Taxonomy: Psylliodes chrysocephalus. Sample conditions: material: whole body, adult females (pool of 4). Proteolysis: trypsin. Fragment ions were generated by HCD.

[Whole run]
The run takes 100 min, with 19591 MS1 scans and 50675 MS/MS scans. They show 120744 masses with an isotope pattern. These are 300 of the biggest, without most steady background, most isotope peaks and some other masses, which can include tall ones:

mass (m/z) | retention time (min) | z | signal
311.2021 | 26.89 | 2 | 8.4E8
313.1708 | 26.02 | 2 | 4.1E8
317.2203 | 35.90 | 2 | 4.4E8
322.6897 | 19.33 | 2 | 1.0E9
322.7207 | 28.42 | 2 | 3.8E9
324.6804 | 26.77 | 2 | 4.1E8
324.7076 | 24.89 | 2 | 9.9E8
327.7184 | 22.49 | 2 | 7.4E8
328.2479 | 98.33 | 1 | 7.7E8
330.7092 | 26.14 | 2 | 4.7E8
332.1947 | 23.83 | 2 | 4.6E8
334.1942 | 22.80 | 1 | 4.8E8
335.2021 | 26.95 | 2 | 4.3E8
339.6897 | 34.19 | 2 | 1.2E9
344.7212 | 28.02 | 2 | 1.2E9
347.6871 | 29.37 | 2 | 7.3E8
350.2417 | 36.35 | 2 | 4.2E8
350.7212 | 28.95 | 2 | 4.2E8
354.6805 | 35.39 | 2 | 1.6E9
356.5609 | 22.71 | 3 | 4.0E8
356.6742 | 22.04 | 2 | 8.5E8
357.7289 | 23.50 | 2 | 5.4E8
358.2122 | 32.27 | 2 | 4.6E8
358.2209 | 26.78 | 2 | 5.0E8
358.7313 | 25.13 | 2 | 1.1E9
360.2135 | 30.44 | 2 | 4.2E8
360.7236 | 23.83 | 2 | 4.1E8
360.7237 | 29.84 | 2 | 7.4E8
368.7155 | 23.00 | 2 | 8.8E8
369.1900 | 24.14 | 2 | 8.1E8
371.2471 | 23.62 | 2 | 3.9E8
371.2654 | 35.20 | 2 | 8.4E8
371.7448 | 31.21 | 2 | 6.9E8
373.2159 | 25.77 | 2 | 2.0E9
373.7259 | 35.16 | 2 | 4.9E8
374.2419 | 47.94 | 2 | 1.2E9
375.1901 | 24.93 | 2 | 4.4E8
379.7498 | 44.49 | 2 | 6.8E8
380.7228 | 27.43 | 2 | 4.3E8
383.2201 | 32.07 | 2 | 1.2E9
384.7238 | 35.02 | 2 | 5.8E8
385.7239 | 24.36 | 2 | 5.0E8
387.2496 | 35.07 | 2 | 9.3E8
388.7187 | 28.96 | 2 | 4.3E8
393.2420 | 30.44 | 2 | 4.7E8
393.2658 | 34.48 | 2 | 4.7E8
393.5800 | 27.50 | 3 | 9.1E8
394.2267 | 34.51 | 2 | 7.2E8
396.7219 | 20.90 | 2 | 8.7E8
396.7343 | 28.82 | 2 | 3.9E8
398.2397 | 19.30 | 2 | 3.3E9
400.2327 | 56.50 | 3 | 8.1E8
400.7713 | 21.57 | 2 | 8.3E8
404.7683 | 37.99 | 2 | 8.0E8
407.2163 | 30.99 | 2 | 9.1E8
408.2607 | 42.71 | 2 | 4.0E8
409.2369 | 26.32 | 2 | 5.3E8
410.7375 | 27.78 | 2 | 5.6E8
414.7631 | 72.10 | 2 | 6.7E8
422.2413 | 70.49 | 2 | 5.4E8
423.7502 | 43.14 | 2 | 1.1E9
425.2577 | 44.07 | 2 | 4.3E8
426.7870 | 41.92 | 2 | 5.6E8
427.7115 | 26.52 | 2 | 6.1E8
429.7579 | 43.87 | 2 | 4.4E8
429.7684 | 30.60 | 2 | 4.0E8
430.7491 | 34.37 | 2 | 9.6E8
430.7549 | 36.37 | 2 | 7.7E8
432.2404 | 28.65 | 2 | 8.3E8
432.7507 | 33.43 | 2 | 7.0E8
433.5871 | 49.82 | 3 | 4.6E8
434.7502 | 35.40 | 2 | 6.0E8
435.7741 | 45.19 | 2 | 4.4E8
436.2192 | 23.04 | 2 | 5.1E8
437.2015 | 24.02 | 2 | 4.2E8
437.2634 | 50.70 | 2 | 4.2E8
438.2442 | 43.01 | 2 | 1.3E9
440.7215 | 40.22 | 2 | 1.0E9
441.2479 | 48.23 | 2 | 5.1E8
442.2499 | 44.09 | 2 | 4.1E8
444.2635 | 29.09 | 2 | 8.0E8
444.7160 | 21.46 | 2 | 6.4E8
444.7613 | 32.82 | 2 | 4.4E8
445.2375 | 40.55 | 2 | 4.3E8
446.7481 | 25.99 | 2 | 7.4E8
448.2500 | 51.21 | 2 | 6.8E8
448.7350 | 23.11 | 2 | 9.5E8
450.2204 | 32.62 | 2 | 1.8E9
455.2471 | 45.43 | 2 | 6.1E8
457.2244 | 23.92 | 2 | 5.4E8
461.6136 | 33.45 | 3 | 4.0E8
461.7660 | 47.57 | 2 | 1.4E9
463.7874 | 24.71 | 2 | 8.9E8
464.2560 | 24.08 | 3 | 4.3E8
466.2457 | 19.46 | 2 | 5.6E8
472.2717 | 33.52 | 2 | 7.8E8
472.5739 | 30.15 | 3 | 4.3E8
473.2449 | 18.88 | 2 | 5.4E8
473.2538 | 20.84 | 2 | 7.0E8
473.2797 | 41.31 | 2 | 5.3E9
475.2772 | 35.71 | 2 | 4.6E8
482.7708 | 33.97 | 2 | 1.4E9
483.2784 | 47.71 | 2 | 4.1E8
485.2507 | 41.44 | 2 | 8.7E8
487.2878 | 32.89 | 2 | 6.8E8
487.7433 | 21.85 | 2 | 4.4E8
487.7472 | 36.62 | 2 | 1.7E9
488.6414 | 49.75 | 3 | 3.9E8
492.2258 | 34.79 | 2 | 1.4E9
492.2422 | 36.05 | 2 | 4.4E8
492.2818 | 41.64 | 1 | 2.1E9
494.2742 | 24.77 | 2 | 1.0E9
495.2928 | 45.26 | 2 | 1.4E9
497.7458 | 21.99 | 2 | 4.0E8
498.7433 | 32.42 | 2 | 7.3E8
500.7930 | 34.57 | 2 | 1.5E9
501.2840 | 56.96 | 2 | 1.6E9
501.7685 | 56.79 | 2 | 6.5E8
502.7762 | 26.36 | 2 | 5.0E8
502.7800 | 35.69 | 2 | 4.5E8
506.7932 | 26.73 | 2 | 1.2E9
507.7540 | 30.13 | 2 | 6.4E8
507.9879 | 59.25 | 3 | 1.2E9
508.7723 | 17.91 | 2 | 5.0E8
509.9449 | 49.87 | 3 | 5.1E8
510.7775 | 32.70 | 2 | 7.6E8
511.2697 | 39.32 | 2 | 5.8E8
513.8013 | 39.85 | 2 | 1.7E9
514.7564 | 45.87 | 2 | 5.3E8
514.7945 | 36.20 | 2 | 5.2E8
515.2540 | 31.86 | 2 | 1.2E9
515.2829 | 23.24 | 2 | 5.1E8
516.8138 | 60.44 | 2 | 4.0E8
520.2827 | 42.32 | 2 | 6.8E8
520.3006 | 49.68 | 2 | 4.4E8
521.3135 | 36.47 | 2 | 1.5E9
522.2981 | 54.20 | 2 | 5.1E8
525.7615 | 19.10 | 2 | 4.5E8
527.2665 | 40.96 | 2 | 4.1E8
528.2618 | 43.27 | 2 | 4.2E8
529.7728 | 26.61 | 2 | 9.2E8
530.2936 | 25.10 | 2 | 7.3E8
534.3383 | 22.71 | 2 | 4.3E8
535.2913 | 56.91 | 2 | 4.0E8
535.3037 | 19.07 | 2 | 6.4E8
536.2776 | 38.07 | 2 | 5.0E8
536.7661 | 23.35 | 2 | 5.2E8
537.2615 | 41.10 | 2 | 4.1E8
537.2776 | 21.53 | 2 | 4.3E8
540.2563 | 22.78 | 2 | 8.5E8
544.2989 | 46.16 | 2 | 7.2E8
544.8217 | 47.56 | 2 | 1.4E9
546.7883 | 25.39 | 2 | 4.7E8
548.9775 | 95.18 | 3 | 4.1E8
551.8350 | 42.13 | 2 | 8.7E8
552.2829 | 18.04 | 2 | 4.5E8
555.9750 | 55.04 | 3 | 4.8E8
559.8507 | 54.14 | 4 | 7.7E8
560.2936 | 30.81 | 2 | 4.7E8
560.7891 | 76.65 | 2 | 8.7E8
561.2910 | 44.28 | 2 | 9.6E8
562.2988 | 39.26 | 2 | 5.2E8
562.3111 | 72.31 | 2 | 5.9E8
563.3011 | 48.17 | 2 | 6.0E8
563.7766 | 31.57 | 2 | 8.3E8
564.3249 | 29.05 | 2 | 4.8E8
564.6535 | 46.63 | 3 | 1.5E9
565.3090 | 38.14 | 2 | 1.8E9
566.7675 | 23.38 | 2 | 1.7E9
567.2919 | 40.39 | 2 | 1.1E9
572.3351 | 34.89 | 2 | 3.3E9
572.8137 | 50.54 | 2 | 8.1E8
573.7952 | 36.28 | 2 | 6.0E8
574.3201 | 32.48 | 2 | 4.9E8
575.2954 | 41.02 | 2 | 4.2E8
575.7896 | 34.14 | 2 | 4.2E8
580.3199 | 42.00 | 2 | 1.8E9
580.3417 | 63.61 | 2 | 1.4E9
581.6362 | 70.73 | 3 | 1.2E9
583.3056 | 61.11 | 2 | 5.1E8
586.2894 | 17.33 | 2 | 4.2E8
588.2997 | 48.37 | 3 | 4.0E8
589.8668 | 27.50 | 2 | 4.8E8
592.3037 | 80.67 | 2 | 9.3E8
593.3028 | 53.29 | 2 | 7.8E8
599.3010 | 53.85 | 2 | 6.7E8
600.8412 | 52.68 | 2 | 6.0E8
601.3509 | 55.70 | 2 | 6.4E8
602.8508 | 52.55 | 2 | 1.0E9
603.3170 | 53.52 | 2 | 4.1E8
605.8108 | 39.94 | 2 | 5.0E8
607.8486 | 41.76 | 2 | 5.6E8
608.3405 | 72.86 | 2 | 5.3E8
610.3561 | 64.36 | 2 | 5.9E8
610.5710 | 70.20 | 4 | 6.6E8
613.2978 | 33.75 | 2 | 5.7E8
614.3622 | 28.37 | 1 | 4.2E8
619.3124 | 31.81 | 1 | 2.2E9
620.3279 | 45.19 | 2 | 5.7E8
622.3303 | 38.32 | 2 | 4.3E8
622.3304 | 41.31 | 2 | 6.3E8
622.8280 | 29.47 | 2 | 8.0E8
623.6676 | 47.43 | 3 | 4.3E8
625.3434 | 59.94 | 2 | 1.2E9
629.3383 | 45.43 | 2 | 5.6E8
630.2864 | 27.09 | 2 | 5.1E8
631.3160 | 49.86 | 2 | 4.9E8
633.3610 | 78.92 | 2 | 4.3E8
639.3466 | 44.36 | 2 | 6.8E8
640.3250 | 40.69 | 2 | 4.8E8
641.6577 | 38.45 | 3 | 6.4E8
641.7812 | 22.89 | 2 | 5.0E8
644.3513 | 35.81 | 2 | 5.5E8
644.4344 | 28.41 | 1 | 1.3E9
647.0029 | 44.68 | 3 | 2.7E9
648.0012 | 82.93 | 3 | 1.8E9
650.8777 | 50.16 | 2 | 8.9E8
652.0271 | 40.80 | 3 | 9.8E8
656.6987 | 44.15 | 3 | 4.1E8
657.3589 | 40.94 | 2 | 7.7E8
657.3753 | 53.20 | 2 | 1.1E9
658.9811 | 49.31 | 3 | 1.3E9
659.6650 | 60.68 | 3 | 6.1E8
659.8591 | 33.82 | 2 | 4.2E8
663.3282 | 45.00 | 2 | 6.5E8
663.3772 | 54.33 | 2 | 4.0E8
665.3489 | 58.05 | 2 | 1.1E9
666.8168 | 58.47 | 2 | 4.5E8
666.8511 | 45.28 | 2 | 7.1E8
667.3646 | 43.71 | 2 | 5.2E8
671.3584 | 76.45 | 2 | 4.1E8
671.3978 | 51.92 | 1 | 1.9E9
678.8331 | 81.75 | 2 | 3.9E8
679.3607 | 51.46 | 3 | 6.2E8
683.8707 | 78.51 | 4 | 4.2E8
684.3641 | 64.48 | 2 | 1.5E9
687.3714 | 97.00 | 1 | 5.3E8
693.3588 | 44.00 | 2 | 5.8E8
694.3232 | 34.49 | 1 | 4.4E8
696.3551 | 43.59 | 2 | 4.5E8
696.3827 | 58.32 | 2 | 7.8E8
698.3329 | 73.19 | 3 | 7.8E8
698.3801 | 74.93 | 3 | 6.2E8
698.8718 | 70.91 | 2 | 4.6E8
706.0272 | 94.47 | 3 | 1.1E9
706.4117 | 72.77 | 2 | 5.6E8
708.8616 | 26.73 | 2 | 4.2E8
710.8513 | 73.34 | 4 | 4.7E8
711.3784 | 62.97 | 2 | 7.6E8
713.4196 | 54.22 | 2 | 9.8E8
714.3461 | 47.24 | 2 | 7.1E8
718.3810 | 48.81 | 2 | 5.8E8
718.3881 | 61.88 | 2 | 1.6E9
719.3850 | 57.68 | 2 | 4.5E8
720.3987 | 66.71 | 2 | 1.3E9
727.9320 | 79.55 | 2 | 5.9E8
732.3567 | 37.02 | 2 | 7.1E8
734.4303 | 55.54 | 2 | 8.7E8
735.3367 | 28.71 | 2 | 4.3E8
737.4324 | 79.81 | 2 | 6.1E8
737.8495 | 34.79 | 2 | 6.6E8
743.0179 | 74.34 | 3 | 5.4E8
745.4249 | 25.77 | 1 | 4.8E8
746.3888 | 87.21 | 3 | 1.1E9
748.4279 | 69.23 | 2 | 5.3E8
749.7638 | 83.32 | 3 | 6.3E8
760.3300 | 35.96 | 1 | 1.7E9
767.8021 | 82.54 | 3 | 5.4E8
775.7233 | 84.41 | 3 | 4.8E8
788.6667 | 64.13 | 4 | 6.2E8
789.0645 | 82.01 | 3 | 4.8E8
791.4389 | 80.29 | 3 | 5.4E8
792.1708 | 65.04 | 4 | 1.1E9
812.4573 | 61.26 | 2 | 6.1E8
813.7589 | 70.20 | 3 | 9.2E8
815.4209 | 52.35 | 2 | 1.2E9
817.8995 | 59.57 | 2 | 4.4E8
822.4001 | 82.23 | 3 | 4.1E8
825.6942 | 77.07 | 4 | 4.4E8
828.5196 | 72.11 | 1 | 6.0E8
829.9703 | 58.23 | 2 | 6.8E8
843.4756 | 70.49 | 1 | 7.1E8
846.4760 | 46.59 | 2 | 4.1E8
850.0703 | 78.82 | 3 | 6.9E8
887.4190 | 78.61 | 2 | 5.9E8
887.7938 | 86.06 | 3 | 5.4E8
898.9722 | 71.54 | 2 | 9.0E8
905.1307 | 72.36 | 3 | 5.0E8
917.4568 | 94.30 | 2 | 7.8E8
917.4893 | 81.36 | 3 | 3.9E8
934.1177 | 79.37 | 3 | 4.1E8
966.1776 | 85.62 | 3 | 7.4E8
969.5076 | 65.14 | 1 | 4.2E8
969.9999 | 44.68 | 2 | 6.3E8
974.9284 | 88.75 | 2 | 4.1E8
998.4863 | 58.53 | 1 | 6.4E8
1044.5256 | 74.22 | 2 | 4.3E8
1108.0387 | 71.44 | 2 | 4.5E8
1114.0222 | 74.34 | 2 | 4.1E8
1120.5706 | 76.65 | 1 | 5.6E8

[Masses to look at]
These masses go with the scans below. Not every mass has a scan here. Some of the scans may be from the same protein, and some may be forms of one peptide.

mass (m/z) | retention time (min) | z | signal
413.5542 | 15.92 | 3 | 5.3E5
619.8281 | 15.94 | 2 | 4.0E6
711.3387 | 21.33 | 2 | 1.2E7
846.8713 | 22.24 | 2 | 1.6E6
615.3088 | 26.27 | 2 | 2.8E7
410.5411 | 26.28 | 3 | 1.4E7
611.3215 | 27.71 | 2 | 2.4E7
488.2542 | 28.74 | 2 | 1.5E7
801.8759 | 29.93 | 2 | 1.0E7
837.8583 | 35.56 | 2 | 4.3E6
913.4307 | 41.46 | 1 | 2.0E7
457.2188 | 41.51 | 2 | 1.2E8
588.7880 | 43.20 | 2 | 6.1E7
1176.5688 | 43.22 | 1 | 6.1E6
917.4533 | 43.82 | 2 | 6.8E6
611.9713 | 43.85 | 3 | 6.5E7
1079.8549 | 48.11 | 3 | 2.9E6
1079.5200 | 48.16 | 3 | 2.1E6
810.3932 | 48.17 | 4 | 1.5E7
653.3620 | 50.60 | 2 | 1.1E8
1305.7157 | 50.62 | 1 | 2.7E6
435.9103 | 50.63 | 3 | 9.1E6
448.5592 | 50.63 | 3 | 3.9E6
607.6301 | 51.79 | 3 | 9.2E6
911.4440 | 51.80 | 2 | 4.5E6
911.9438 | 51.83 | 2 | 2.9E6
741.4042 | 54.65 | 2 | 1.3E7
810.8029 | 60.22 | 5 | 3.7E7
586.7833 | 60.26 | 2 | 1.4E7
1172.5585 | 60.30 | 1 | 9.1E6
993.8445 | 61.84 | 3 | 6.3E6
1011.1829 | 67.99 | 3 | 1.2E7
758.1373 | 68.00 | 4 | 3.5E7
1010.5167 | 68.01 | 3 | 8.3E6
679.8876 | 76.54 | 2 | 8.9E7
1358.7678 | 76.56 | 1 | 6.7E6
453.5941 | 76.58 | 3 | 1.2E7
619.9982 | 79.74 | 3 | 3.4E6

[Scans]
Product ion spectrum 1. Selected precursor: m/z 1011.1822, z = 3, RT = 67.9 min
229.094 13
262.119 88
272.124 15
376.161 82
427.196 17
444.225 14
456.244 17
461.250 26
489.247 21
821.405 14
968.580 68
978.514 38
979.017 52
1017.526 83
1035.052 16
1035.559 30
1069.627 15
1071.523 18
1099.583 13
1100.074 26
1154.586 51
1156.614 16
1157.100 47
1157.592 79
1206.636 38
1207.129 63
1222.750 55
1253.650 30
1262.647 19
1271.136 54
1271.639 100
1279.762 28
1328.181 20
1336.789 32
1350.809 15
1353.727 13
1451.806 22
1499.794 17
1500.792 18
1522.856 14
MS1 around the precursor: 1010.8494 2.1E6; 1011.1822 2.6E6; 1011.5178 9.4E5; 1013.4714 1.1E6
Fragment ions:
  821.41 y6
  1017.53 y8
  1154.59 y9
  1253.65 y10
  1499.79 y12
  978.51 y16++
  1035.05 y17++
  1099.58 y18++
  1157.10 y19++
  1206.64 y20++
  1271.14 y21++
  262.12 b2
  376.16 b3
  489.25 b4
  1262.65 y21-NH3++
  461.25 a4
  229.09 internal-NN
  456.24 internal-NIEV
  979.02 y16++ isotope
  1035.56 y17++ isotope
  1157.59 y19++ isotope
  1207.13 y20++ isotope
  1271.64 y21++ isotope
  1500.79 y12 isotope
Call: FNNIEVDEISQQIFVVHPVFHAYQR with an M+2 precursor
Confidence: 90%

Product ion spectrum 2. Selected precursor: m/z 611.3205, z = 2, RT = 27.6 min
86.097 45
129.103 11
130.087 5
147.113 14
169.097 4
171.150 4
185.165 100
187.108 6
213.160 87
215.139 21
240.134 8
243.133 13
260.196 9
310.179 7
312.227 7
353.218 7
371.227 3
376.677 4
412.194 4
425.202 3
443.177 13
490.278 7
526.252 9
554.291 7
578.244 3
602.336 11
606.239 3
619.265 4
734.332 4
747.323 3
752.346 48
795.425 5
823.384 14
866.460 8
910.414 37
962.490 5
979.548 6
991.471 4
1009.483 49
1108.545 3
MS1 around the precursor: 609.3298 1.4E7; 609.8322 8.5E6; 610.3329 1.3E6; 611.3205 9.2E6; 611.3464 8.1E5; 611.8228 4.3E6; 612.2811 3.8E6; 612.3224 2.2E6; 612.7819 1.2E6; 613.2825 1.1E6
Fragment ions:
  147.11 y1
  310.18 y2
  425.20 y3
  526.25 y4
  752.35 y6
  376.68 y6++
  823.38 y7
  412.19 y7++
  910.41 y8
  1009.48 y9
  1108.55 y10
  213.16 b2
  312.23 b3
  129.10 y1-H2O
  130.09 y1-NH3
  734.33 y6-H2O
  991.47 y9-H2O
  185.17 a2
  169.10 internal-AP
  187.11 internal-VS
  443.18 internal-PETD
  606.24 internal-PETDY
  86.10 L/I immonium
Call: IVVSAPETDYK
Confidence: 99%

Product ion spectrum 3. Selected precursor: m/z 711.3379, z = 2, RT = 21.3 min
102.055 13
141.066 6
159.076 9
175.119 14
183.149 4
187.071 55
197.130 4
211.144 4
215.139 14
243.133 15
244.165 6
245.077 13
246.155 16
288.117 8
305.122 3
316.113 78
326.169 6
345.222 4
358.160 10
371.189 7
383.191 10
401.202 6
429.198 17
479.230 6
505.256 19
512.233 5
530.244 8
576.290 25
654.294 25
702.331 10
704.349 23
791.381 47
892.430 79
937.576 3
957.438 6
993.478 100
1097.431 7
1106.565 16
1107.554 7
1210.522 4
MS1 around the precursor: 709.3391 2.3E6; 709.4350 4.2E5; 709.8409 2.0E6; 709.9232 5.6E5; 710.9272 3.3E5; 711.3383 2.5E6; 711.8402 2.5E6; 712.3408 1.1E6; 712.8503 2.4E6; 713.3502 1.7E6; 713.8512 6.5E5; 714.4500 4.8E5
Fragment ions:
  175.12 y1
  246.16 y2
  345.22 y3
  505.26 y4
  576.29 y5
  704.35 y6
  791.38 y7
  892.43 y8
  993.48 y9
  1106.57 y10
  187.07 b2
  316.11 b3
  429.20 b4
  530.24 b5
  512.23 b5-H2O
  159.08 a2
  288.12 a3
  401.20 a4
  702.33 precursor-H2O++
  197.13 internal-LT-H2O
  215.14 internal-LT
  243.13 internal-EL
  245.08 internal-DE
  358.16 internal-DEL
  102.06 E immonium
Call: ADELTTSQAC[Carbamidomethyl]VAR
Confidence: 99%

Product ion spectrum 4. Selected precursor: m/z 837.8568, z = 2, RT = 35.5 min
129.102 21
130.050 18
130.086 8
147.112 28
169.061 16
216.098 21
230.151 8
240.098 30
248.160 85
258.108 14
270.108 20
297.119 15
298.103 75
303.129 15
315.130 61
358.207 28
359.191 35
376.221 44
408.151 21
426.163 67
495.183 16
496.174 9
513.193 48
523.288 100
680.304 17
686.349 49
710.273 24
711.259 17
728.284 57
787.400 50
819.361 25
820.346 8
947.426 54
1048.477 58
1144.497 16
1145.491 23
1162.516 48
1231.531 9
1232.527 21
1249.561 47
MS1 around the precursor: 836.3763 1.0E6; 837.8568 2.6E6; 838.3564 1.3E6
Fragment ions:
  147.11 y1
  248.16 y2
  376.22 y3
  523.29 y4
  686.35 y5
  787.40 y6
  947.43 y7
  1048.48 y8
  1162.52 y9
  1249.56 y10
  169.06 b2
  298.10 b3
  426.16 b4
  513.19 b5
  728.28 b7
  129.10 y1-H2O
  130.09 y1-NH3
  230.15 y2-H2O
  358.21 y3-H2O
  359.19 y3-NH3
  1144.50 y9-H2O
  1145.49 y9-NH3
  1231.53 y10-H2O
  1232.53 y10-NH3
  680.30 y11-H2O++
  408.15 b4-H2O
  495.18 b5-H2O
  710.27 b7-H2O
  711.26 b7-NH3
  270.11 a3
  216.10 internal-QS
  240.10 internal-EQ-H2O
  258.11 internal-EQ
  297.12 internal-GEQ-H2O
  303.13 internal-SNT
  315.13 internal-GEQ
Call: [Gln->pyro-Glu]-QGEQSNTC[Carbamidomethyl]TYFQTK
Confidence: 99%

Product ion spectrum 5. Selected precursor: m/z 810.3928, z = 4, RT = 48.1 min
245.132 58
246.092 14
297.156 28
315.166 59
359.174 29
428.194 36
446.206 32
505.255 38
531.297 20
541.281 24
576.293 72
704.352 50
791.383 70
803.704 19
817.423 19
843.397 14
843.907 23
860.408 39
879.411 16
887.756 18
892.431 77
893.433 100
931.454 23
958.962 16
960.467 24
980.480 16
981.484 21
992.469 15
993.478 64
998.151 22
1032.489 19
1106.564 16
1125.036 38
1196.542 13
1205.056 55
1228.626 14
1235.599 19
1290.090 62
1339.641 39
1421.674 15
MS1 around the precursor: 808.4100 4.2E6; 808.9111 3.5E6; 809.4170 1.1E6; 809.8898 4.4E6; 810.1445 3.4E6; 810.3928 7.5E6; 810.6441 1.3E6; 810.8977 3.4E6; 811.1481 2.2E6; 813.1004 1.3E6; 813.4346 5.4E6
Fragment ions:
  505.26 y4
  576.29 y5
  704.35 y6
  791.38 y7
  892.43 y8
  993.48 y9
  1106.56 y10
  1235.60 y11
  843.91 y15++
  958.96 y17++
  1032.49 y18++
  1125.04 y20++
  1205.06 y21++
  803.70 y21+++
  1290.09 y23++
  860.41 y23+++
  1339.64 y24++
  893.43 y24+++
  998.15 y27+++
  245.13 b2
  359.17 b3
  446.21 b4
  1421.67 b13
  887.76 b24+++
  1196.54 y21-NH3++
  428.19 b4-H2O
  541.28 b5-H2O
  992.47 b18-H2O++
  246.09 internal-MN
  297.16 internal-NSI-H2O
  315.17 internal-NSI
Call: LMNSIVGIC[Carbamidomethyl]GQFTEHKADELTTSQAC[Carbamidomethyl]VAR with an M+2 precursor
Confidence: 99%

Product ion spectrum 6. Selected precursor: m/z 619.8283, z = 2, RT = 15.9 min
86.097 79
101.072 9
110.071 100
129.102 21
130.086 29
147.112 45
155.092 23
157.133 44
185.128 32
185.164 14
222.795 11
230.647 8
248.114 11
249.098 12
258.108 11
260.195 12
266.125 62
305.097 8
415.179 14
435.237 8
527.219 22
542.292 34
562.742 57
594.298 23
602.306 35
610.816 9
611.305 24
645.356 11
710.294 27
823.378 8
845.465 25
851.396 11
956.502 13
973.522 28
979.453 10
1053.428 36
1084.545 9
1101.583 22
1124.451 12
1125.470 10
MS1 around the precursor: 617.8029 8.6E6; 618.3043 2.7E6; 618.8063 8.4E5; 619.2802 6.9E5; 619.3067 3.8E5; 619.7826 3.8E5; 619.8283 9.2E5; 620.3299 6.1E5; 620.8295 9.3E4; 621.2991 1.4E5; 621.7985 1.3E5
Fragment ions:
  147.11 y1
  260.20 y2
  645.36 y5
  845.47 y7
  973.52 y8
  1101.58 y9
  266.13 b2
  594.30 b5
  851.40 b7
  979.45 b8
  129.10 y1-H2O
  130.09 y1-NH3
  956.50 y8-NH3
  1084.55 y9-NH3
  542.29 y9-H2O++
  248.11 b2-H2O
  249.10 b2-NH3
  610.82 precursor-H2O++
  611.31 precursor-NH3++
  258.11 internal-QE
  86.10 L/I immonium
  101.07 Q immonium
  110.07 H immonium
Call: HQQSIQEQLK
Confidence: 99%

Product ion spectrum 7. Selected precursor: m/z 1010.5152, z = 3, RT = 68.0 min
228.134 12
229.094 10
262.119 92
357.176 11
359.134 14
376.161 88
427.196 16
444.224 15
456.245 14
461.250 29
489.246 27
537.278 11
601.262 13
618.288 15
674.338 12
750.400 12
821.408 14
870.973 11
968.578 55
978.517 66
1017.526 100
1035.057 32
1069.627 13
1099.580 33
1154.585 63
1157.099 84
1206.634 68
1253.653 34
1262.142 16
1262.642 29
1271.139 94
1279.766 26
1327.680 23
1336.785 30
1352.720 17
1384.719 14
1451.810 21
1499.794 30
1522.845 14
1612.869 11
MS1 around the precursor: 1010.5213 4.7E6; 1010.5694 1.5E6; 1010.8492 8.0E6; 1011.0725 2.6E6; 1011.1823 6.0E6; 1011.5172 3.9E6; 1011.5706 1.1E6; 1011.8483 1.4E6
Fragment ions:
  537.28 y4
  674.34 y5
  821.41 y6
  1017.53 y8
  1154.59 y9
  1253.65 y10
  1352.72 y11
  1499.79 y12
  750.40 y12++
  1612.87 y13
  870.97 y14++
  978.52 y16++
  1035.06 y17++
  1099.58 y18++
  1157.10 y19++
  1206.63 y20++
  1271.14 y21++
  1327.68 y22++
  1384.72 y23++
  262.12 b2
  376.16 b3
  489.25 b4
  618.29 b5
  1262.14 y21-H2O++
  1262.64 y21-NH3++
  359.13 b3-NH3
  601.26 b5-NH3
  461.25 a4
  228.13 internal-NI
  229.09 internal-NN
  357.18 internal-NIE
  456.25 internal-NIEV
Call: FNNIEVDEISQQIFVVHPVFHAYQR
Confidence: 99%

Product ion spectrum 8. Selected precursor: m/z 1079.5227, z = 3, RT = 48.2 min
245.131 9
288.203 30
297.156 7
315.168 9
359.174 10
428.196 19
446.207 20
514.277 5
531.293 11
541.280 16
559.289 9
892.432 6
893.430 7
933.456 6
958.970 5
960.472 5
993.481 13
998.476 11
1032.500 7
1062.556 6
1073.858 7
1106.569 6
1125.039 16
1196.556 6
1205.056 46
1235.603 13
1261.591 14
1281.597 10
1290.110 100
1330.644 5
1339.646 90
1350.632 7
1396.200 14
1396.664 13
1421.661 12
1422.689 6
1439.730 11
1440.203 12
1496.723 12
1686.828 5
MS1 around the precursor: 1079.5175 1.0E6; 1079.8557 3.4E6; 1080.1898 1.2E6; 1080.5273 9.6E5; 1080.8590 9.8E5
Relative to scan 3, this peptide measures about 1814.89 Da heavier. The peaks in common include that scan's y8, y9 and y10.
Fragment ions:
  892.43 y8
  993.48 y9
  1106.57 y10
  1235.60 y11
  1350.63 y12
  1421.66 y13
  1686.83 y15
  958.97 y17++
  1032.50 y18++
  1125.04 y20++
  1205.06 y21++
  1261.59 y22++
  1290.11 y23++
  1339.65 y24++
  1396.20 y25++
  1496.72 y27++
  245.13 b2
  359.17 b3
  446.21 b4
  559.29 b5
  1196.56 y21-NH3++
  1281.60 y23-NH3++
  1330.64 y24-H2O++
  428.20 b4-H2O
  541.28 b5-H2O
  531.29 a5
  1073.86 precursor-NH3+++
  297.16 internal-NSI-H2O
  315.17 internal-NSI
Call: LMNSIVGIC[Carbamidomethyl]GQFTEHKADELTTSQAC[Carbamidomethyl]VAR
Confidence: 99%

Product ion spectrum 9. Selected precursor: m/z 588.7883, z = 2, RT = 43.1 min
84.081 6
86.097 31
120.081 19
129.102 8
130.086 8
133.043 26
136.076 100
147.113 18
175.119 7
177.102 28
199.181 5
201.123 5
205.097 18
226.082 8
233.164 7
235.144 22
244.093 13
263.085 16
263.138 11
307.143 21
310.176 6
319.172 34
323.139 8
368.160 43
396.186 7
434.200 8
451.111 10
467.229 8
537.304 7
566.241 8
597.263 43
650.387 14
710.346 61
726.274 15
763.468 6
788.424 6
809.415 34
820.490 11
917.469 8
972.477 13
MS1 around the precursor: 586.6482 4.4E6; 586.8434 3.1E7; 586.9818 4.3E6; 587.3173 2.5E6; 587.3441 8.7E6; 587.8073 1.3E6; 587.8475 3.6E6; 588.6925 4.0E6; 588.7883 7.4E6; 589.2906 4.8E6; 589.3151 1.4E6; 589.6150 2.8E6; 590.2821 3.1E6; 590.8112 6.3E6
Fragment ions:
  175.12 y1
  319.17 y3
  434.20 y4
  597.26 y5
  710.35 y6
  809.42 y7
  972.48 y8
  205.10 b2
  368.16 b3
  467.23 b4
  177.10 a2
  235.14 internal-YV-CO
  263.14 internal-YV
  86.10 L/I immonium
  120.08 F immonium
  136.08 Y immonium
Call: GFYVIYDGSR
Confidence: 99%

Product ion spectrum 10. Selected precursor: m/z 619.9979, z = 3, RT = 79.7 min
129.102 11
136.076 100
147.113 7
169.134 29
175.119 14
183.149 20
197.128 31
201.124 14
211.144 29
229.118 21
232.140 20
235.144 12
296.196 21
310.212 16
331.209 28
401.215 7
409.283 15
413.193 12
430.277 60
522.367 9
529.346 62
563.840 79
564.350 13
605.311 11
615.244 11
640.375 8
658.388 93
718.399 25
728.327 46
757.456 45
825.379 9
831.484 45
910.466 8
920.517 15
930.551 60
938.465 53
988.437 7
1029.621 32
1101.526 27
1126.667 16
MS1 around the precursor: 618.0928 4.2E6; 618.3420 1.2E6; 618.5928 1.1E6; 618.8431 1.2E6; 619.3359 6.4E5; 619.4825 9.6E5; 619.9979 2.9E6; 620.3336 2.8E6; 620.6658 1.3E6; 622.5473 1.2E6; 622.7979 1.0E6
Fragment ions:
  175.12 y1
  232.14 y2
  331.21 y3
  430.28 y4
  529.35 y5
  658.39 y6
  757.46 y7
  920.52 y8
  615.24 b5
  728.33 b6
  825.38 b7
  413.19 b7++
  938.47 b8
  1101.53 b9
  640.38 y6-H2O
  910.47 a8
  183.15 internal-IP-CO
  201.12 internal-VE-CO
  211.14 internal-IP
  229.12 internal-VE
  136.08 Y immonium
Call: C[Pyro-carbamidomethyl]VEKDIPLYVEVVVGR
Confidence: 70%

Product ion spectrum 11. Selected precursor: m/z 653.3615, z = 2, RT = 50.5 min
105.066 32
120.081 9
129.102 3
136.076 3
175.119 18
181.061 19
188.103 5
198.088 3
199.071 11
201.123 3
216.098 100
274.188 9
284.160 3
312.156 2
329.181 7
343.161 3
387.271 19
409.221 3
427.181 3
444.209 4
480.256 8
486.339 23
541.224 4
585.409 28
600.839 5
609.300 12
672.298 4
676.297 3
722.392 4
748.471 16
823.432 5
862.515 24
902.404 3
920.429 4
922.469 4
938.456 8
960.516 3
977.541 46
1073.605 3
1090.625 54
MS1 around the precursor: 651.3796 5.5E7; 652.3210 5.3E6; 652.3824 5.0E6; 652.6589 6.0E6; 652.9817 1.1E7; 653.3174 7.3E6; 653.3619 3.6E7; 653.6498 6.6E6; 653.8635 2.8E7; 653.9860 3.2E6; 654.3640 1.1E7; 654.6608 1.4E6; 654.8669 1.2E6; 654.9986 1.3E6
Fragment ions:
  175.12 y1
  274.19 y2
  387.27 y3
  486.34 y4
  585.41 y5
  748.47 y6
  862.52 y7
  977.54 y8
  1090.63 y9
  216.10 b2
  329.18 b3
  444.21 b4
  960.52 y8-NH3
  1073.61 y9-NH3
  600.84 y10-H2O++
  198.09 b2-H2O
  199.07 b2-NH3
  312.16 b3-NH3
  427.18 b4-NH3
  541.22 b5-NH3
  188.10 a2
  343.16 internal-LDN
  136.08 Y immonium
Call: SQLDNYVVLVR
Confidence: 99%

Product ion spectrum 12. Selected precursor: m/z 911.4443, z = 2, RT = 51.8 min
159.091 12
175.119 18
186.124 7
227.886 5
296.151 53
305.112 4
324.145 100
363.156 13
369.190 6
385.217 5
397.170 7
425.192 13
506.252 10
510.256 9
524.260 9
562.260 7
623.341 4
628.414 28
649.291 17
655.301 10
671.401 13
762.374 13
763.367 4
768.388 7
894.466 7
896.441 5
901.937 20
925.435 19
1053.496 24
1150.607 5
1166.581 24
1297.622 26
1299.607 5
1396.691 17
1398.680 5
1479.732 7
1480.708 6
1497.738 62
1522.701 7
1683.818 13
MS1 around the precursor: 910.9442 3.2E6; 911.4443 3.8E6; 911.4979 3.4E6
Fragment ions:
  175.12 y1
  562.26 y5
  649.29 y6
  762.37 y7
  925.44 y8
  1053.50 y9
  1166.58 y10
  1297.62 y11
  1396.69 y12
  1497.74 y13
  1683.82 y14
  324.15 b2
  425.19 b3
  524.26 b4
  655.30 b5
  768.39 b6
  896.44 b7
  1479.73 y13-H2O
  1480.71 y13-NH3
  506.25 b4-H2O
  296.15 a2
  901.94 precursor-H2O++
  159.09 W immonium
Call: HWTVMLQYISGNSER with an M+1 precursor
Confidence: 99%

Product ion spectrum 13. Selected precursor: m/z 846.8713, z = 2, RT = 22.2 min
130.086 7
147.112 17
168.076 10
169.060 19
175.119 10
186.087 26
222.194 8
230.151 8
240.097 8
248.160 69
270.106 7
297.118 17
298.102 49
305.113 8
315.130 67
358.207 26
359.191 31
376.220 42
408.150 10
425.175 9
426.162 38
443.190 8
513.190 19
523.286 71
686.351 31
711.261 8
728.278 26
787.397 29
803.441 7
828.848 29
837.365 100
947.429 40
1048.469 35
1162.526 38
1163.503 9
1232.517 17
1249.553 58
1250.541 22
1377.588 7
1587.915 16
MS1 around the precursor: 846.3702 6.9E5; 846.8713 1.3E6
Fragment ions:
  147.11 y1
  248.16 y2
  376.22 y3
  523.29 y4
  686.35 y5
  787.40 y6
  947.43 y7
  1048.47 y8
  1162.53 y9
  1249.55 y10
  186.09 b2
  315.13 b3
  443.19 b4
  130.09 y1-NH3
  230.15 y2-H2O
  358.21 y3-H2O
  359.19 y3-NH3
  1232.52 y10-NH3
  168.08 b2-H2O
  169.06 b2-NH3
  297.12 b3-H2O
  298.10 b3-NH3
  425.18 b4-H2O
  426.16 b4-NH3
  513.19 b5-NH3
  728.28 b7-NH3
  837.37 precursor-H2O++
Call: QGEQSNTC[Carbamidomethyl]TYFQTK with an M+1 precursor
Confidence: 99%

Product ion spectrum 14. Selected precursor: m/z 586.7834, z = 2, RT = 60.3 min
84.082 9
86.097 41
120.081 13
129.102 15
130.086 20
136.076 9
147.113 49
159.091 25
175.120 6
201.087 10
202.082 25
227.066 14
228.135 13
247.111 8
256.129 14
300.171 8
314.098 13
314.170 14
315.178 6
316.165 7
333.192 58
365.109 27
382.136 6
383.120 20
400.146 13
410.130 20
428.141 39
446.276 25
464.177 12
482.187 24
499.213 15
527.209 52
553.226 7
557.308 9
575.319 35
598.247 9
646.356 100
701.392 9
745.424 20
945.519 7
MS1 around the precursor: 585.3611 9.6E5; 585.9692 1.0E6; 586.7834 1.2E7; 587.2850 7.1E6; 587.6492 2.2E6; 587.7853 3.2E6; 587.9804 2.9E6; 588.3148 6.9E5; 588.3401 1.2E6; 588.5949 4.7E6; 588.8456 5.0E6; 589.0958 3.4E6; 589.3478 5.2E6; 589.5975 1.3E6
Fragment ions:
  147.11 y1
  333.19 y2
  446.28 y3
  575.32 y4
  646.36 y5
  745.42 y6
  227.07 b2
  314.10 b3
  428.14 b4
  527.21 b5
  598.25 b6
  129.10 y1-H2O
  130.09 y1-NH3
  315.18 y2-H2O
  316.17 y2-NH3
  557.31 y4-H2O
  410.13 b4-H2O
  400.15 a4
  499.21 a5
  201.09 internal-AE
  202.08 internal-SN
  300.17 internal-LW
  314.17 internal-AEL
  84.08 K-NH3 immonium
  86.10 L/I immonium
  159.09 W immonium
Call: [Gln->pyro-Glu]-QDSNVAELWK
Confidence: 99%

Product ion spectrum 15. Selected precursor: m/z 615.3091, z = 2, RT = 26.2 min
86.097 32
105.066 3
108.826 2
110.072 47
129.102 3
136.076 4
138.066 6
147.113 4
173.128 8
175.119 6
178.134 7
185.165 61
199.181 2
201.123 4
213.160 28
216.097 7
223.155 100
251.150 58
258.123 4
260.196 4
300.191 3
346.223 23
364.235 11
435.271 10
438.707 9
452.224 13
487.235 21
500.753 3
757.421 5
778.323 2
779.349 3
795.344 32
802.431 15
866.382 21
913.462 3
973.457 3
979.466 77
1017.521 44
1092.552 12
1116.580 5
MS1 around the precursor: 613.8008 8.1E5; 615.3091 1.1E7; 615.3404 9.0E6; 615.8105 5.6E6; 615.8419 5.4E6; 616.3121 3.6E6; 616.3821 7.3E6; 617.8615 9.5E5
Fragment ions:
  175.12 y1
  452.22 y3
  795.34 y6
  866.38 y7
  979.47 y8
  1092.55 y9
  251.15 b2
  364.24 b3
  435.27 b4
  778.32 y6-NH3
  346.22 b3-H2O
  223.16 a2
  86.10 L/I immonium
  110.07 H immonium
  136.08 Y immonium
Call: HILAPMDNYR
Confidence: 99%

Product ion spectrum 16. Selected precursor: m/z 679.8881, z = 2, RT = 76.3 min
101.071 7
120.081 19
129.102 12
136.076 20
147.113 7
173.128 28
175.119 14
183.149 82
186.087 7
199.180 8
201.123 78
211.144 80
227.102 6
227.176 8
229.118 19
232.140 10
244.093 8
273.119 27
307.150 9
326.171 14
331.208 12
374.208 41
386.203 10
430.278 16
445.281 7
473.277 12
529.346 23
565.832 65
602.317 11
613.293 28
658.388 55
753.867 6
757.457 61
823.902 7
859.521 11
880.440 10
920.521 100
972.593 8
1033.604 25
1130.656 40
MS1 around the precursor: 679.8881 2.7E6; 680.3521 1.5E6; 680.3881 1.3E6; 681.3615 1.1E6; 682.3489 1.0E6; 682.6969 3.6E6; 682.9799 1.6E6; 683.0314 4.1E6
Fragment ions:
  175.12 y1
  232.14 y2
  331.21 y3
  430.28 y4
  529.35 y5
  658.39 y6
  757.46 y7
  920.52 y8
  1033.60 y9
  1130.66 y10
  565.83 y10++
  229.12 b2
  326.17 b3
  602.32 b5
  201.12 a2
  183.15 internal-IP-CO
  211.14 internal-IP
  374.21 internal-PLY
  473.28 internal-PLYV
  136.08 Y immonium
Call: DIPLYVEVVVGR
Confidence: 99%

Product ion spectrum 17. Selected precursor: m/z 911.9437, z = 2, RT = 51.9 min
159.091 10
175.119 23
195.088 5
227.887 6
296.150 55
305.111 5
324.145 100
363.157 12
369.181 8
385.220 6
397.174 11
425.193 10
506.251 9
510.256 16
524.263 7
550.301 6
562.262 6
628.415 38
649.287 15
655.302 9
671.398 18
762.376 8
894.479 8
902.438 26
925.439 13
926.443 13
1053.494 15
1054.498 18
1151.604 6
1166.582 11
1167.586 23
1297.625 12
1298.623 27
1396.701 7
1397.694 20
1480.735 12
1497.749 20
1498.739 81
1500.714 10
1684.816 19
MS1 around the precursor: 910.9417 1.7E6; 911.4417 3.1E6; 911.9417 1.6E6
Fragment ions:
  175.12 y1
  562.26 y5
  649.29 y6
  762.38 y7
  925.44 y8
  1053.49 y9
  1166.58 y10
  1297.63 y11
  1396.70 y12
  1497.75 y13
  324.15 b2
  425.19 b3
  524.26 b4
  655.30 b5
  506.25 b4-H2O
  1298.62 b11-H2O
  1500.71 b13-NH3
  296.15 a2
  902.44 precursor-NH3++
  159.09 W immonium
  926.44 y8 isotope
  1054.50 y9 isotope
  1167.59 y10 isotope
  1397.69 y12 isotope
Call: HWTVMLQYISGNSER with an M+2 precursor
Confidence: 99%

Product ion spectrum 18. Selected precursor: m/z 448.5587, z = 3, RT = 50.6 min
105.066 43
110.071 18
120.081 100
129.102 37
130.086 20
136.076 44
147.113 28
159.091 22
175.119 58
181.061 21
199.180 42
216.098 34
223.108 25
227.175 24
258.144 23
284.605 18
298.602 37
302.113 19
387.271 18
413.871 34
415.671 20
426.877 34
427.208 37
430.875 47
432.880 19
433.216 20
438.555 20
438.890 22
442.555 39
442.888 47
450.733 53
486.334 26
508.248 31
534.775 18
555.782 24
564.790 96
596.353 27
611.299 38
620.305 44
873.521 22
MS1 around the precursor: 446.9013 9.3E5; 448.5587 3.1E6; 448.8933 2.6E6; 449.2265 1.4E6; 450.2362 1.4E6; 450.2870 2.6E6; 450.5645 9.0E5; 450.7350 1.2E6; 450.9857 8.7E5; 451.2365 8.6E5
Against scan 11, the neutral mass is about 37.95 Da heavier. Shared peaks include scan 11's b2, y1 and y3.
Fragment ions:
  175.12 y1
  387.27 y3
  508.25 y8++
  564.79 y9++
  216.10 b2
  555.78 y9-H2O++
  620.31 y10-NH3++
  442.56 precursor-H2O+++
  442.89 precursor-NH3+++
  136.08 Y immonium
Call: SQLDNYVVLVR + a calcium ion in place of two protons (+37.947 Da) (site open)
Confidence: 90%

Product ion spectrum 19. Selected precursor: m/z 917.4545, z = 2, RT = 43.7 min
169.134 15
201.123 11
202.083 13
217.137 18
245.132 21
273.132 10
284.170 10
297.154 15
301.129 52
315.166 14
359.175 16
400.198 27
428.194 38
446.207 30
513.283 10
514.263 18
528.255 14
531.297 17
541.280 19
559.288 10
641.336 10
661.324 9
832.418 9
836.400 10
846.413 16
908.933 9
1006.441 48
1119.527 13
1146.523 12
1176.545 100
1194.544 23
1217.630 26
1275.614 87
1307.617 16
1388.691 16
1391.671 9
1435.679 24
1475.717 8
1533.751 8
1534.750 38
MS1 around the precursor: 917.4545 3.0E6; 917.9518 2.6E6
Against scan 8, this peptide measures about 1402.65 Da lighter. The peaks in common include that scan's b2, b3, b4 and b5. Shifted by that mass: that scan's y15 to 284.17 (y2 here).
Fragment ions:
  284.17 y2
  514.26 y4
  661.32 y5
  846.41 y7
  1006.44 y8
  1119.53 y9
  1176.55 y10
  1275.61 y11
  1388.69 y12
  1475.72 y13
  245.13 b2
  359.18 b3
  446.21 b4
  559.29 b5
  428.19 b4-H2O
  541.28 b5-H2O
  641.34 b6-NH3
  217.14 a2
  531.30 a5
  908.93 precursor-NH3++
  201.12 internal-SI
  202.08 internal-NS
  297.15 internal-NSI-H2O
  315.17 internal-NSI
Call: LMNSIVGIC[Carbamidomethyl]GQFTEHK
Confidence: 99%
Probable second peptide in the scan: YHVQIC[Carbamidomethyl]TTTPC[Carbamidomethyl]WLR/2 at m/z 917.94, with b2 301.13, b3 400.20, b4 528.26, y6 832.42, y9 1194.54, y10 1307.62, y11 1435.68, y12 1534.75

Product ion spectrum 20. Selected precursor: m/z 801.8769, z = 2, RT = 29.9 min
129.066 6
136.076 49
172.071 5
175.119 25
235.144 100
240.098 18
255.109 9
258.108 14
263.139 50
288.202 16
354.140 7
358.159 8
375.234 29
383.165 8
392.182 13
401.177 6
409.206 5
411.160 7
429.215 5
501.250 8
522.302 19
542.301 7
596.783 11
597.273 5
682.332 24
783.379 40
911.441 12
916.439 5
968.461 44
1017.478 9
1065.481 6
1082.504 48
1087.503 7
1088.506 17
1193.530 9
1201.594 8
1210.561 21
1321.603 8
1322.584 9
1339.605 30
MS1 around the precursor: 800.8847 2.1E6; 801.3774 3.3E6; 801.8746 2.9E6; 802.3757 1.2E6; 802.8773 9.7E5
Fragment ions:
  175.12 y1
  288.20 y2
  375.23 y3
  522.30 y4
  682.33 y5
  783.38 y6
  911.44 y7
  968.46 y8
  1082.50 y9
  1210.56 y10
  1339.61 y11
  263.14 b2
  392.18 b3
  1065.48 y9-NH3
  1193.53 y10-NH3
  596.78 y10-H2O++
  597.27 y10-NH3++
  1321.60 y11-H2O
  1322.58 y11-NH3
  235.14 a2
  172.07 internal-NG
  240.10 internal-EQ-H2O
  258.11 internal-EQ
  401.18 internal-NGQT
  136.08 Y immonium
Call: YVEQNGQTC[Carbamidomethyl]FSIR with an M+1 precursor
Confidence: 99%

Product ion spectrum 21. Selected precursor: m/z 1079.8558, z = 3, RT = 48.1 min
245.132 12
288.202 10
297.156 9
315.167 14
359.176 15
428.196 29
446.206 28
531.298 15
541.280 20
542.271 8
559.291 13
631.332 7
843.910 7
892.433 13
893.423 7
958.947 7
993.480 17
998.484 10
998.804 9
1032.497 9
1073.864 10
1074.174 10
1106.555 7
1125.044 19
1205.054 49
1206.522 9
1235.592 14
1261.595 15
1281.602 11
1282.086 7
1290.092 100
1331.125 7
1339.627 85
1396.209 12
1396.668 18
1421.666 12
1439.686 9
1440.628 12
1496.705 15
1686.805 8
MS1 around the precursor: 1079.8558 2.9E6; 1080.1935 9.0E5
Fragment ions:
  892.43 y8
  993.48 y9
  1106.56 y10
  1235.59 y11
  1686.81 y15
  843.91 y15++
  958.95 y17++
  1032.50 y18++
  1125.04 y20++
  1205.05 y21++
  1261.60 y22++
  1290.09 y23++
  1339.63 y24++
  1439.69 y26++
  1496.71 y27++
  245.13 b2
  359.18 b3
  446.21 b4
  559.29 b5
  1421.67 b13
  1331.13 b24++
  1281.60 y23-NH3++
  428.20 b4-H2O
  541.28 b5-H2O
  542.27 b5-NH3
  1073.86 precursor-NH3+++
Call: LMNSIVGIC[Carbamidomethyl]GQFTEHKADELTTSQAC[Carbamidomethyl]VAR with an M+1 precursor
Confidence: 99%

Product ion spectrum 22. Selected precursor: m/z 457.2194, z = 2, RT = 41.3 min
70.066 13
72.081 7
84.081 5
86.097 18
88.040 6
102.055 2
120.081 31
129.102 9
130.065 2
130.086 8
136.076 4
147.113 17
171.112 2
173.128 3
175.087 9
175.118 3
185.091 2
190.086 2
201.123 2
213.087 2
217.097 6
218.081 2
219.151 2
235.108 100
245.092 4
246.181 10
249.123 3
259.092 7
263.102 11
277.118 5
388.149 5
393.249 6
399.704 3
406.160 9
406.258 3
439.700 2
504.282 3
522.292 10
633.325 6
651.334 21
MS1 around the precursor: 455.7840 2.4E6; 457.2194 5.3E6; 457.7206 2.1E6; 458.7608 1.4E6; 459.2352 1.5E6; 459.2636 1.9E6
Fragment ions:
  147.11 y1
  246.18 y2
  393.25 y3
  522.29 y4
  651.33 y5
  399.70 y6++
  263.10 b2
  129.10 y1-H2O
  130.09 y1-NH3
  504.28 y4-H2O
  633.33 y5-H2O
  245.09 b2-H2O
  88.04 a1
  235.11 a2
  249.12 internal-FE-CO
  259.09 internal-EE
  277.12 internal-FE
  388.15 internal-FEE-H2O
  406.16 internal-FEE
  72.08 V immonium
  84.08 K-NH3 immonium
  102.06 E immonium
  120.08 F immonium
Call: DFEEFVK
Confidence: 99%

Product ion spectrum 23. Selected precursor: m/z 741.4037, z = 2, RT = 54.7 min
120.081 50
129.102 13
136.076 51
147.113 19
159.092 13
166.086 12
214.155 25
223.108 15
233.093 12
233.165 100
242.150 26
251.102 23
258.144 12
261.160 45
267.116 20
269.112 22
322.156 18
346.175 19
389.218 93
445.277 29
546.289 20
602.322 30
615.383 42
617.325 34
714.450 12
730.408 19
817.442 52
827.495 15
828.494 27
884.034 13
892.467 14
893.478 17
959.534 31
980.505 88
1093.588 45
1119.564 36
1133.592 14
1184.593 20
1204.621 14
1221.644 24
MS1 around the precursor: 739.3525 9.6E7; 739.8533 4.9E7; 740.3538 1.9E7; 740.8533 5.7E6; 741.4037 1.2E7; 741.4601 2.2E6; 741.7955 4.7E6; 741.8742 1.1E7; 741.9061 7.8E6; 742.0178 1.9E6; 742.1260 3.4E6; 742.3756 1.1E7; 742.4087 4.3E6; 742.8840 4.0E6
Fragment ions:
  147.11 y1
  546.29 y5
  617.33 y6
  730.41 y7
  817.44 y8
  980.51 y9
  1093.59 y10
  1221.64 y11
  261.16 b2
  389.22 b3
  129.10 y1-H2O
  1204.62 y11-NH3
  602.32 y11-H2O++
  233.17 a2
  214.16 internal-IQ-CO
  223.11 internal-YS-CO
  233.09 internal-YS-H2O
  242.15 internal-IQ
  251.10 internal-YS
  120.08 F immonium
  136.08 Y immonium
Call: FIQIYSLANGEVK
Confidence: 99%

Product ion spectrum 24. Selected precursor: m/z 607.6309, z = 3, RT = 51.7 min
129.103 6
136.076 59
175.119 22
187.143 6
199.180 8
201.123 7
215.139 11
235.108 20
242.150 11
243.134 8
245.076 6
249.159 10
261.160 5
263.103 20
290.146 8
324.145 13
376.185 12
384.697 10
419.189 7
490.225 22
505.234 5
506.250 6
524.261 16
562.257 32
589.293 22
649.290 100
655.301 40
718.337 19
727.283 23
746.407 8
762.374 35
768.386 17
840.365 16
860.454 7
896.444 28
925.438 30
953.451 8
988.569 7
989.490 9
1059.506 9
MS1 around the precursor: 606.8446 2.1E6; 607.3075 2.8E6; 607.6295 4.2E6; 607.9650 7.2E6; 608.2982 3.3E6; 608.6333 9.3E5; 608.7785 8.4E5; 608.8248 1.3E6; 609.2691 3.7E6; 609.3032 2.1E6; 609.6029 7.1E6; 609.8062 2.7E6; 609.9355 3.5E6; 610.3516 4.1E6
Fragment ions:
  175.12 y1
  505.23 y4
  562.26 y5
  649.29 y6
  762.37 y7
  925.44 y8
  324.15 b2
  524.26 b4
  655.30 b5
  768.39 b6
  384.70 b6++
  896.44 b7
  1059.51 b8
  506.25 b4-H2O
  201.12 internal-TV
  242.15 internal-LQ
  136.08 Y immonium
Call: HWTVMLQYISGNSER
Confidence: 99%

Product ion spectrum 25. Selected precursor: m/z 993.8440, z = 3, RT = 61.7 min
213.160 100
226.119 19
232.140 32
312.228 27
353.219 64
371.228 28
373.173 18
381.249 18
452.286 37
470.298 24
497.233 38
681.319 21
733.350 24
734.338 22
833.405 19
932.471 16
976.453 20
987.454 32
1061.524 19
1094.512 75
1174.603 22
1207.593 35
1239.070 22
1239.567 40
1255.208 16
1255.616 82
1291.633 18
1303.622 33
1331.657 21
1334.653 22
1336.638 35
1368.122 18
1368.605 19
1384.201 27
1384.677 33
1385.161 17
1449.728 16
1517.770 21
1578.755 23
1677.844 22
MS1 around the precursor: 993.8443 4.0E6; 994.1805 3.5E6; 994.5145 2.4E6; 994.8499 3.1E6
Compared with scan 2, this peptide measures about 1757.88 Da heavier. Recurring here: that scan's b2 and b3. Shifted by that mass, divided by the ion's charge: that scan's y6++ to 1255.62 (y22++ here).
Fragment ions:
  681.32 y6
  497.23 y9++
  1094.51 y10
  1207.59 y11
  1336.64 y12
  1449.73 y13
  1578.76 y14
  1677.84 y15
  1255.62 y22++
  1334.65 y24++
  1384.20 y25++
  213.16 b2
  312.23 b3
  470.30 b5
  381.25 b4-H2O
  452.29 b5-H2O
  734.34 internal-PETDYK
Call: IVVSAPETDYKVVEIELTPSQGSNEFK
Confidence: 90%

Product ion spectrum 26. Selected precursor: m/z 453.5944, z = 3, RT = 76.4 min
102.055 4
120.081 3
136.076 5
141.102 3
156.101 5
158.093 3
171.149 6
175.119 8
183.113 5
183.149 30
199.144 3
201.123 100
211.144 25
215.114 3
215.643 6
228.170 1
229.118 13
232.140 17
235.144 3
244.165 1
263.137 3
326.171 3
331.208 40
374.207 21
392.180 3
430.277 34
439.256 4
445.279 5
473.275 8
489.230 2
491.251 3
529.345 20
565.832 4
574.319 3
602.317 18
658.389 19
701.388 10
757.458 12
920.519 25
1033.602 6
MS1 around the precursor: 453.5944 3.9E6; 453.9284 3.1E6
Same neutral mass as scan 16, at another charge and at about the same time. The peaks in common include scan 16's y3, y4, y5, y6, y7, y8, y9 and y10++.
Fragment ions:
  175.12 y1
  232.14 y2
  331.21 y3
  430.28 y4
  215.64 y4++
  529.35 y5
  658.39 y6
  757.46 y7
  920.52 y8
  1033.60 y9
  565.83 y10++
  229.12 b2
  326.17 b3
  439.26 b4
  602.32 b5
  701.39 b6
  158.09 y1-NH3
  215.11 y2-NH3
  201.12 a2
  574.32 a5
  171.15 internal-VV-CO
  183.15 internal-IP-CO
  199.14 internal-VV
  211.14 internal-IP
  235.14 internal-YV-CO
  263.14 internal-YV
  374.21 internal-PLY
  392.18 internal-YVE
  473.28 internal-PLYV
  491.25 internal-YVEV
  102.06 E immonium
  136.08 Y immonium
Call: DIPLYVEVVVGR
Confidence: 99%

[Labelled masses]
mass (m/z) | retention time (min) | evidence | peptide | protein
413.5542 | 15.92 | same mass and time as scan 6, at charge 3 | HQQSIQEQLK | Vitellogenin (A0A9P0GB72)
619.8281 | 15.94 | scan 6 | HQQSIQEQLK | Vitellogenin (A0A9P0GB72)
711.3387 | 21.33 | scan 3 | ADELTTSQAC[Carbamidomethyl]VAR | Vitellogenin (A0A9P0GB72)
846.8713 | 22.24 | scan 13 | QGEQSNTC[Carbamidomethyl]TYFQTK with an M+1 precursor | Vitellogenin (A0A9P0GB72)
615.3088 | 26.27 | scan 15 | HILAPMDNYR | Vitellogenin (A0A9P0GB72)
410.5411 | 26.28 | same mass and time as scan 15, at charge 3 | HILAPMDNYR | Vitellogenin (A0A9P0GB72)
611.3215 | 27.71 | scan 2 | IVVSAPETDYK | Vitellogenin (A0A9P0GB72)
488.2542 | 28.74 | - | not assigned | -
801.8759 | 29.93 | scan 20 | YVEQNGQTC[Carbamidomethyl]FSIR with an M+1 precursor | Vitellogenin (A0A9P0GB72)
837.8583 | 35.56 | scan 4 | [Gln->pyro-Glu]-QGEQSNTC[Carbamidomethyl]TYFQTK | Vitellogenin (A0A9P0GB72)
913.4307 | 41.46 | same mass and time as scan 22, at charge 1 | DFEEFVK | Vitellogenin (A0A9P0GB72)
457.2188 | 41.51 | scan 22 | DFEEFVK | Vitellogenin (A0A9P0GB72)
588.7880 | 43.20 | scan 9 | GFYVIYDGSR | Vitellogenin (A0A9P0GB72)
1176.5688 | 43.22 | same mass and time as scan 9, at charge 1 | GFYVIYDGSR | Vitellogenin (A0A9P0GB72)
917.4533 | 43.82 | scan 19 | LMNSIVGIC[Carbamidomethyl]GQFTEHK | Vitellogenin (A0A9P0GB72)
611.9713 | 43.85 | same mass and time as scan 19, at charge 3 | LMNSIVGIC[Carbamidomethyl]GQFTEHK | Vitellogenin (A0A9P0GB72)
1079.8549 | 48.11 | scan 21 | LMNSIVGIC[Carbamidomethyl]GQFTEHKADELTTSQAC[Carbamidomethyl]VAR with an M+1 precursor | Vitellogenin (A0A9P0GB72)
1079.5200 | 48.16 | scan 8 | LMNSIVGIC[Carbamidomethyl]GQFTEHKADELTTSQAC[Carbamidomethyl]VAR | Vitellogenin (A0A9P0GB72)
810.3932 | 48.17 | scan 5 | LMNSIVGIC[Carbamidomethyl]GQFTEHKADELTTSQAC[Carbamidomethyl]VAR with an M+2 precursor | Vitellogenin (A0A9P0GB72)
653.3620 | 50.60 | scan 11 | SQLDNYVVLVR | Vitellogenin (A0A9P0GB72)
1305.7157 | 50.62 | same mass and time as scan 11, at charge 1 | SQLDNYVVLVR | Vitellogenin (A0A9P0GB72)
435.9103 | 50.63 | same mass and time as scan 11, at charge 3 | SQLDNYVVLVR | Vitellogenin (A0A9P0GB72)
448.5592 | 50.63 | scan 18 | SQLDNYVVLVR, carrying a calcium ion in place of two protons (+37.947 Da) at an undetermined site | Vitellogenin (A0A9P0GB72)
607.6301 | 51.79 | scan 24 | HWTVMLQYISGNSER | Vitellogenin (A0A9P0GB72)
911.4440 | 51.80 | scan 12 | HWTVMLQYISGNSER with an M+1 precursor | Vitellogenin (A0A9P0GB72)
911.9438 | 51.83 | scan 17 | HWTVMLQYISGNSER with an M+2 precursor | Vitellogenin (A0A9P0GB72)
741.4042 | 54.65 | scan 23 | FIQIYSLANGEVK | Vitellogenin (A0A9P0GB72)
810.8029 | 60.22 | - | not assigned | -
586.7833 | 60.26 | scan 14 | [Gln->pyro-Glu]-QDSNVAELWK | Vitellogenin (A0A9P0GB72)
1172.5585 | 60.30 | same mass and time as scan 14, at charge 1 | [Gln->pyro-Glu]-QDSNVAELWK | Vitellogenin (A0A9P0GB72)
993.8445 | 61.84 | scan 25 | IVVSAPETDYKVVEIELTPSQGSNEFK | Vitellogenin (A0A9P0GB72)
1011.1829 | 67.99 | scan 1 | FNNIEVDEISQQIFVVHPVFHAYQR with an M+2 precursor | Vitellogenin (A0A9P0GB72)
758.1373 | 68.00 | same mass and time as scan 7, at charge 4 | FNNIEVDEISQQIFVVHPVFHAYQR | Vitellogenin (A0A9P0GB72)
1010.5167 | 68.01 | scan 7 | FNNIEVDEISQQIFVVHPVFHAYQR | Vitellogenin (A0A9P0GB72)
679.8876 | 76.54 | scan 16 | DIPLYVEVVVGR | Vitellogenin (A0A9P0GB72)
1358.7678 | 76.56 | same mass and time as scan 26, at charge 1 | DIPLYVEVVVGR | Vitellogenin (A0A9P0GB72)
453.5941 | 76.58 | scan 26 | DIPLYVEVVVGR | Vitellogenin (A0A9P0GB72)
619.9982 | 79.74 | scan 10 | C[Pyro-carbamidomethyl]VEKDIPLYVEVVVGR (uncertain) | Vitellogenin (A0A9P0GB72), if the peptide is right

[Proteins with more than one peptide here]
- Scans 1, 2, 3, 4, 5, 6, 7, 8, 9, 11, 12, 13, 14, 15, 16, 17, 18, 19, 20, 21, 22, 23, 24, 25 and 26: 17 peptides of Vitellogenin (PSYICH_LOCUS4678, A0A9P0GB72). These scans cover residues 1424-1448, 1452-1461, 1486-1521, 1534-1560, 1584-1596, 1602-1611, 1621-1656, 1683-1694, 1701-1727 and 1753-1762 of its 1793 residues. Scan 10 may belong here too.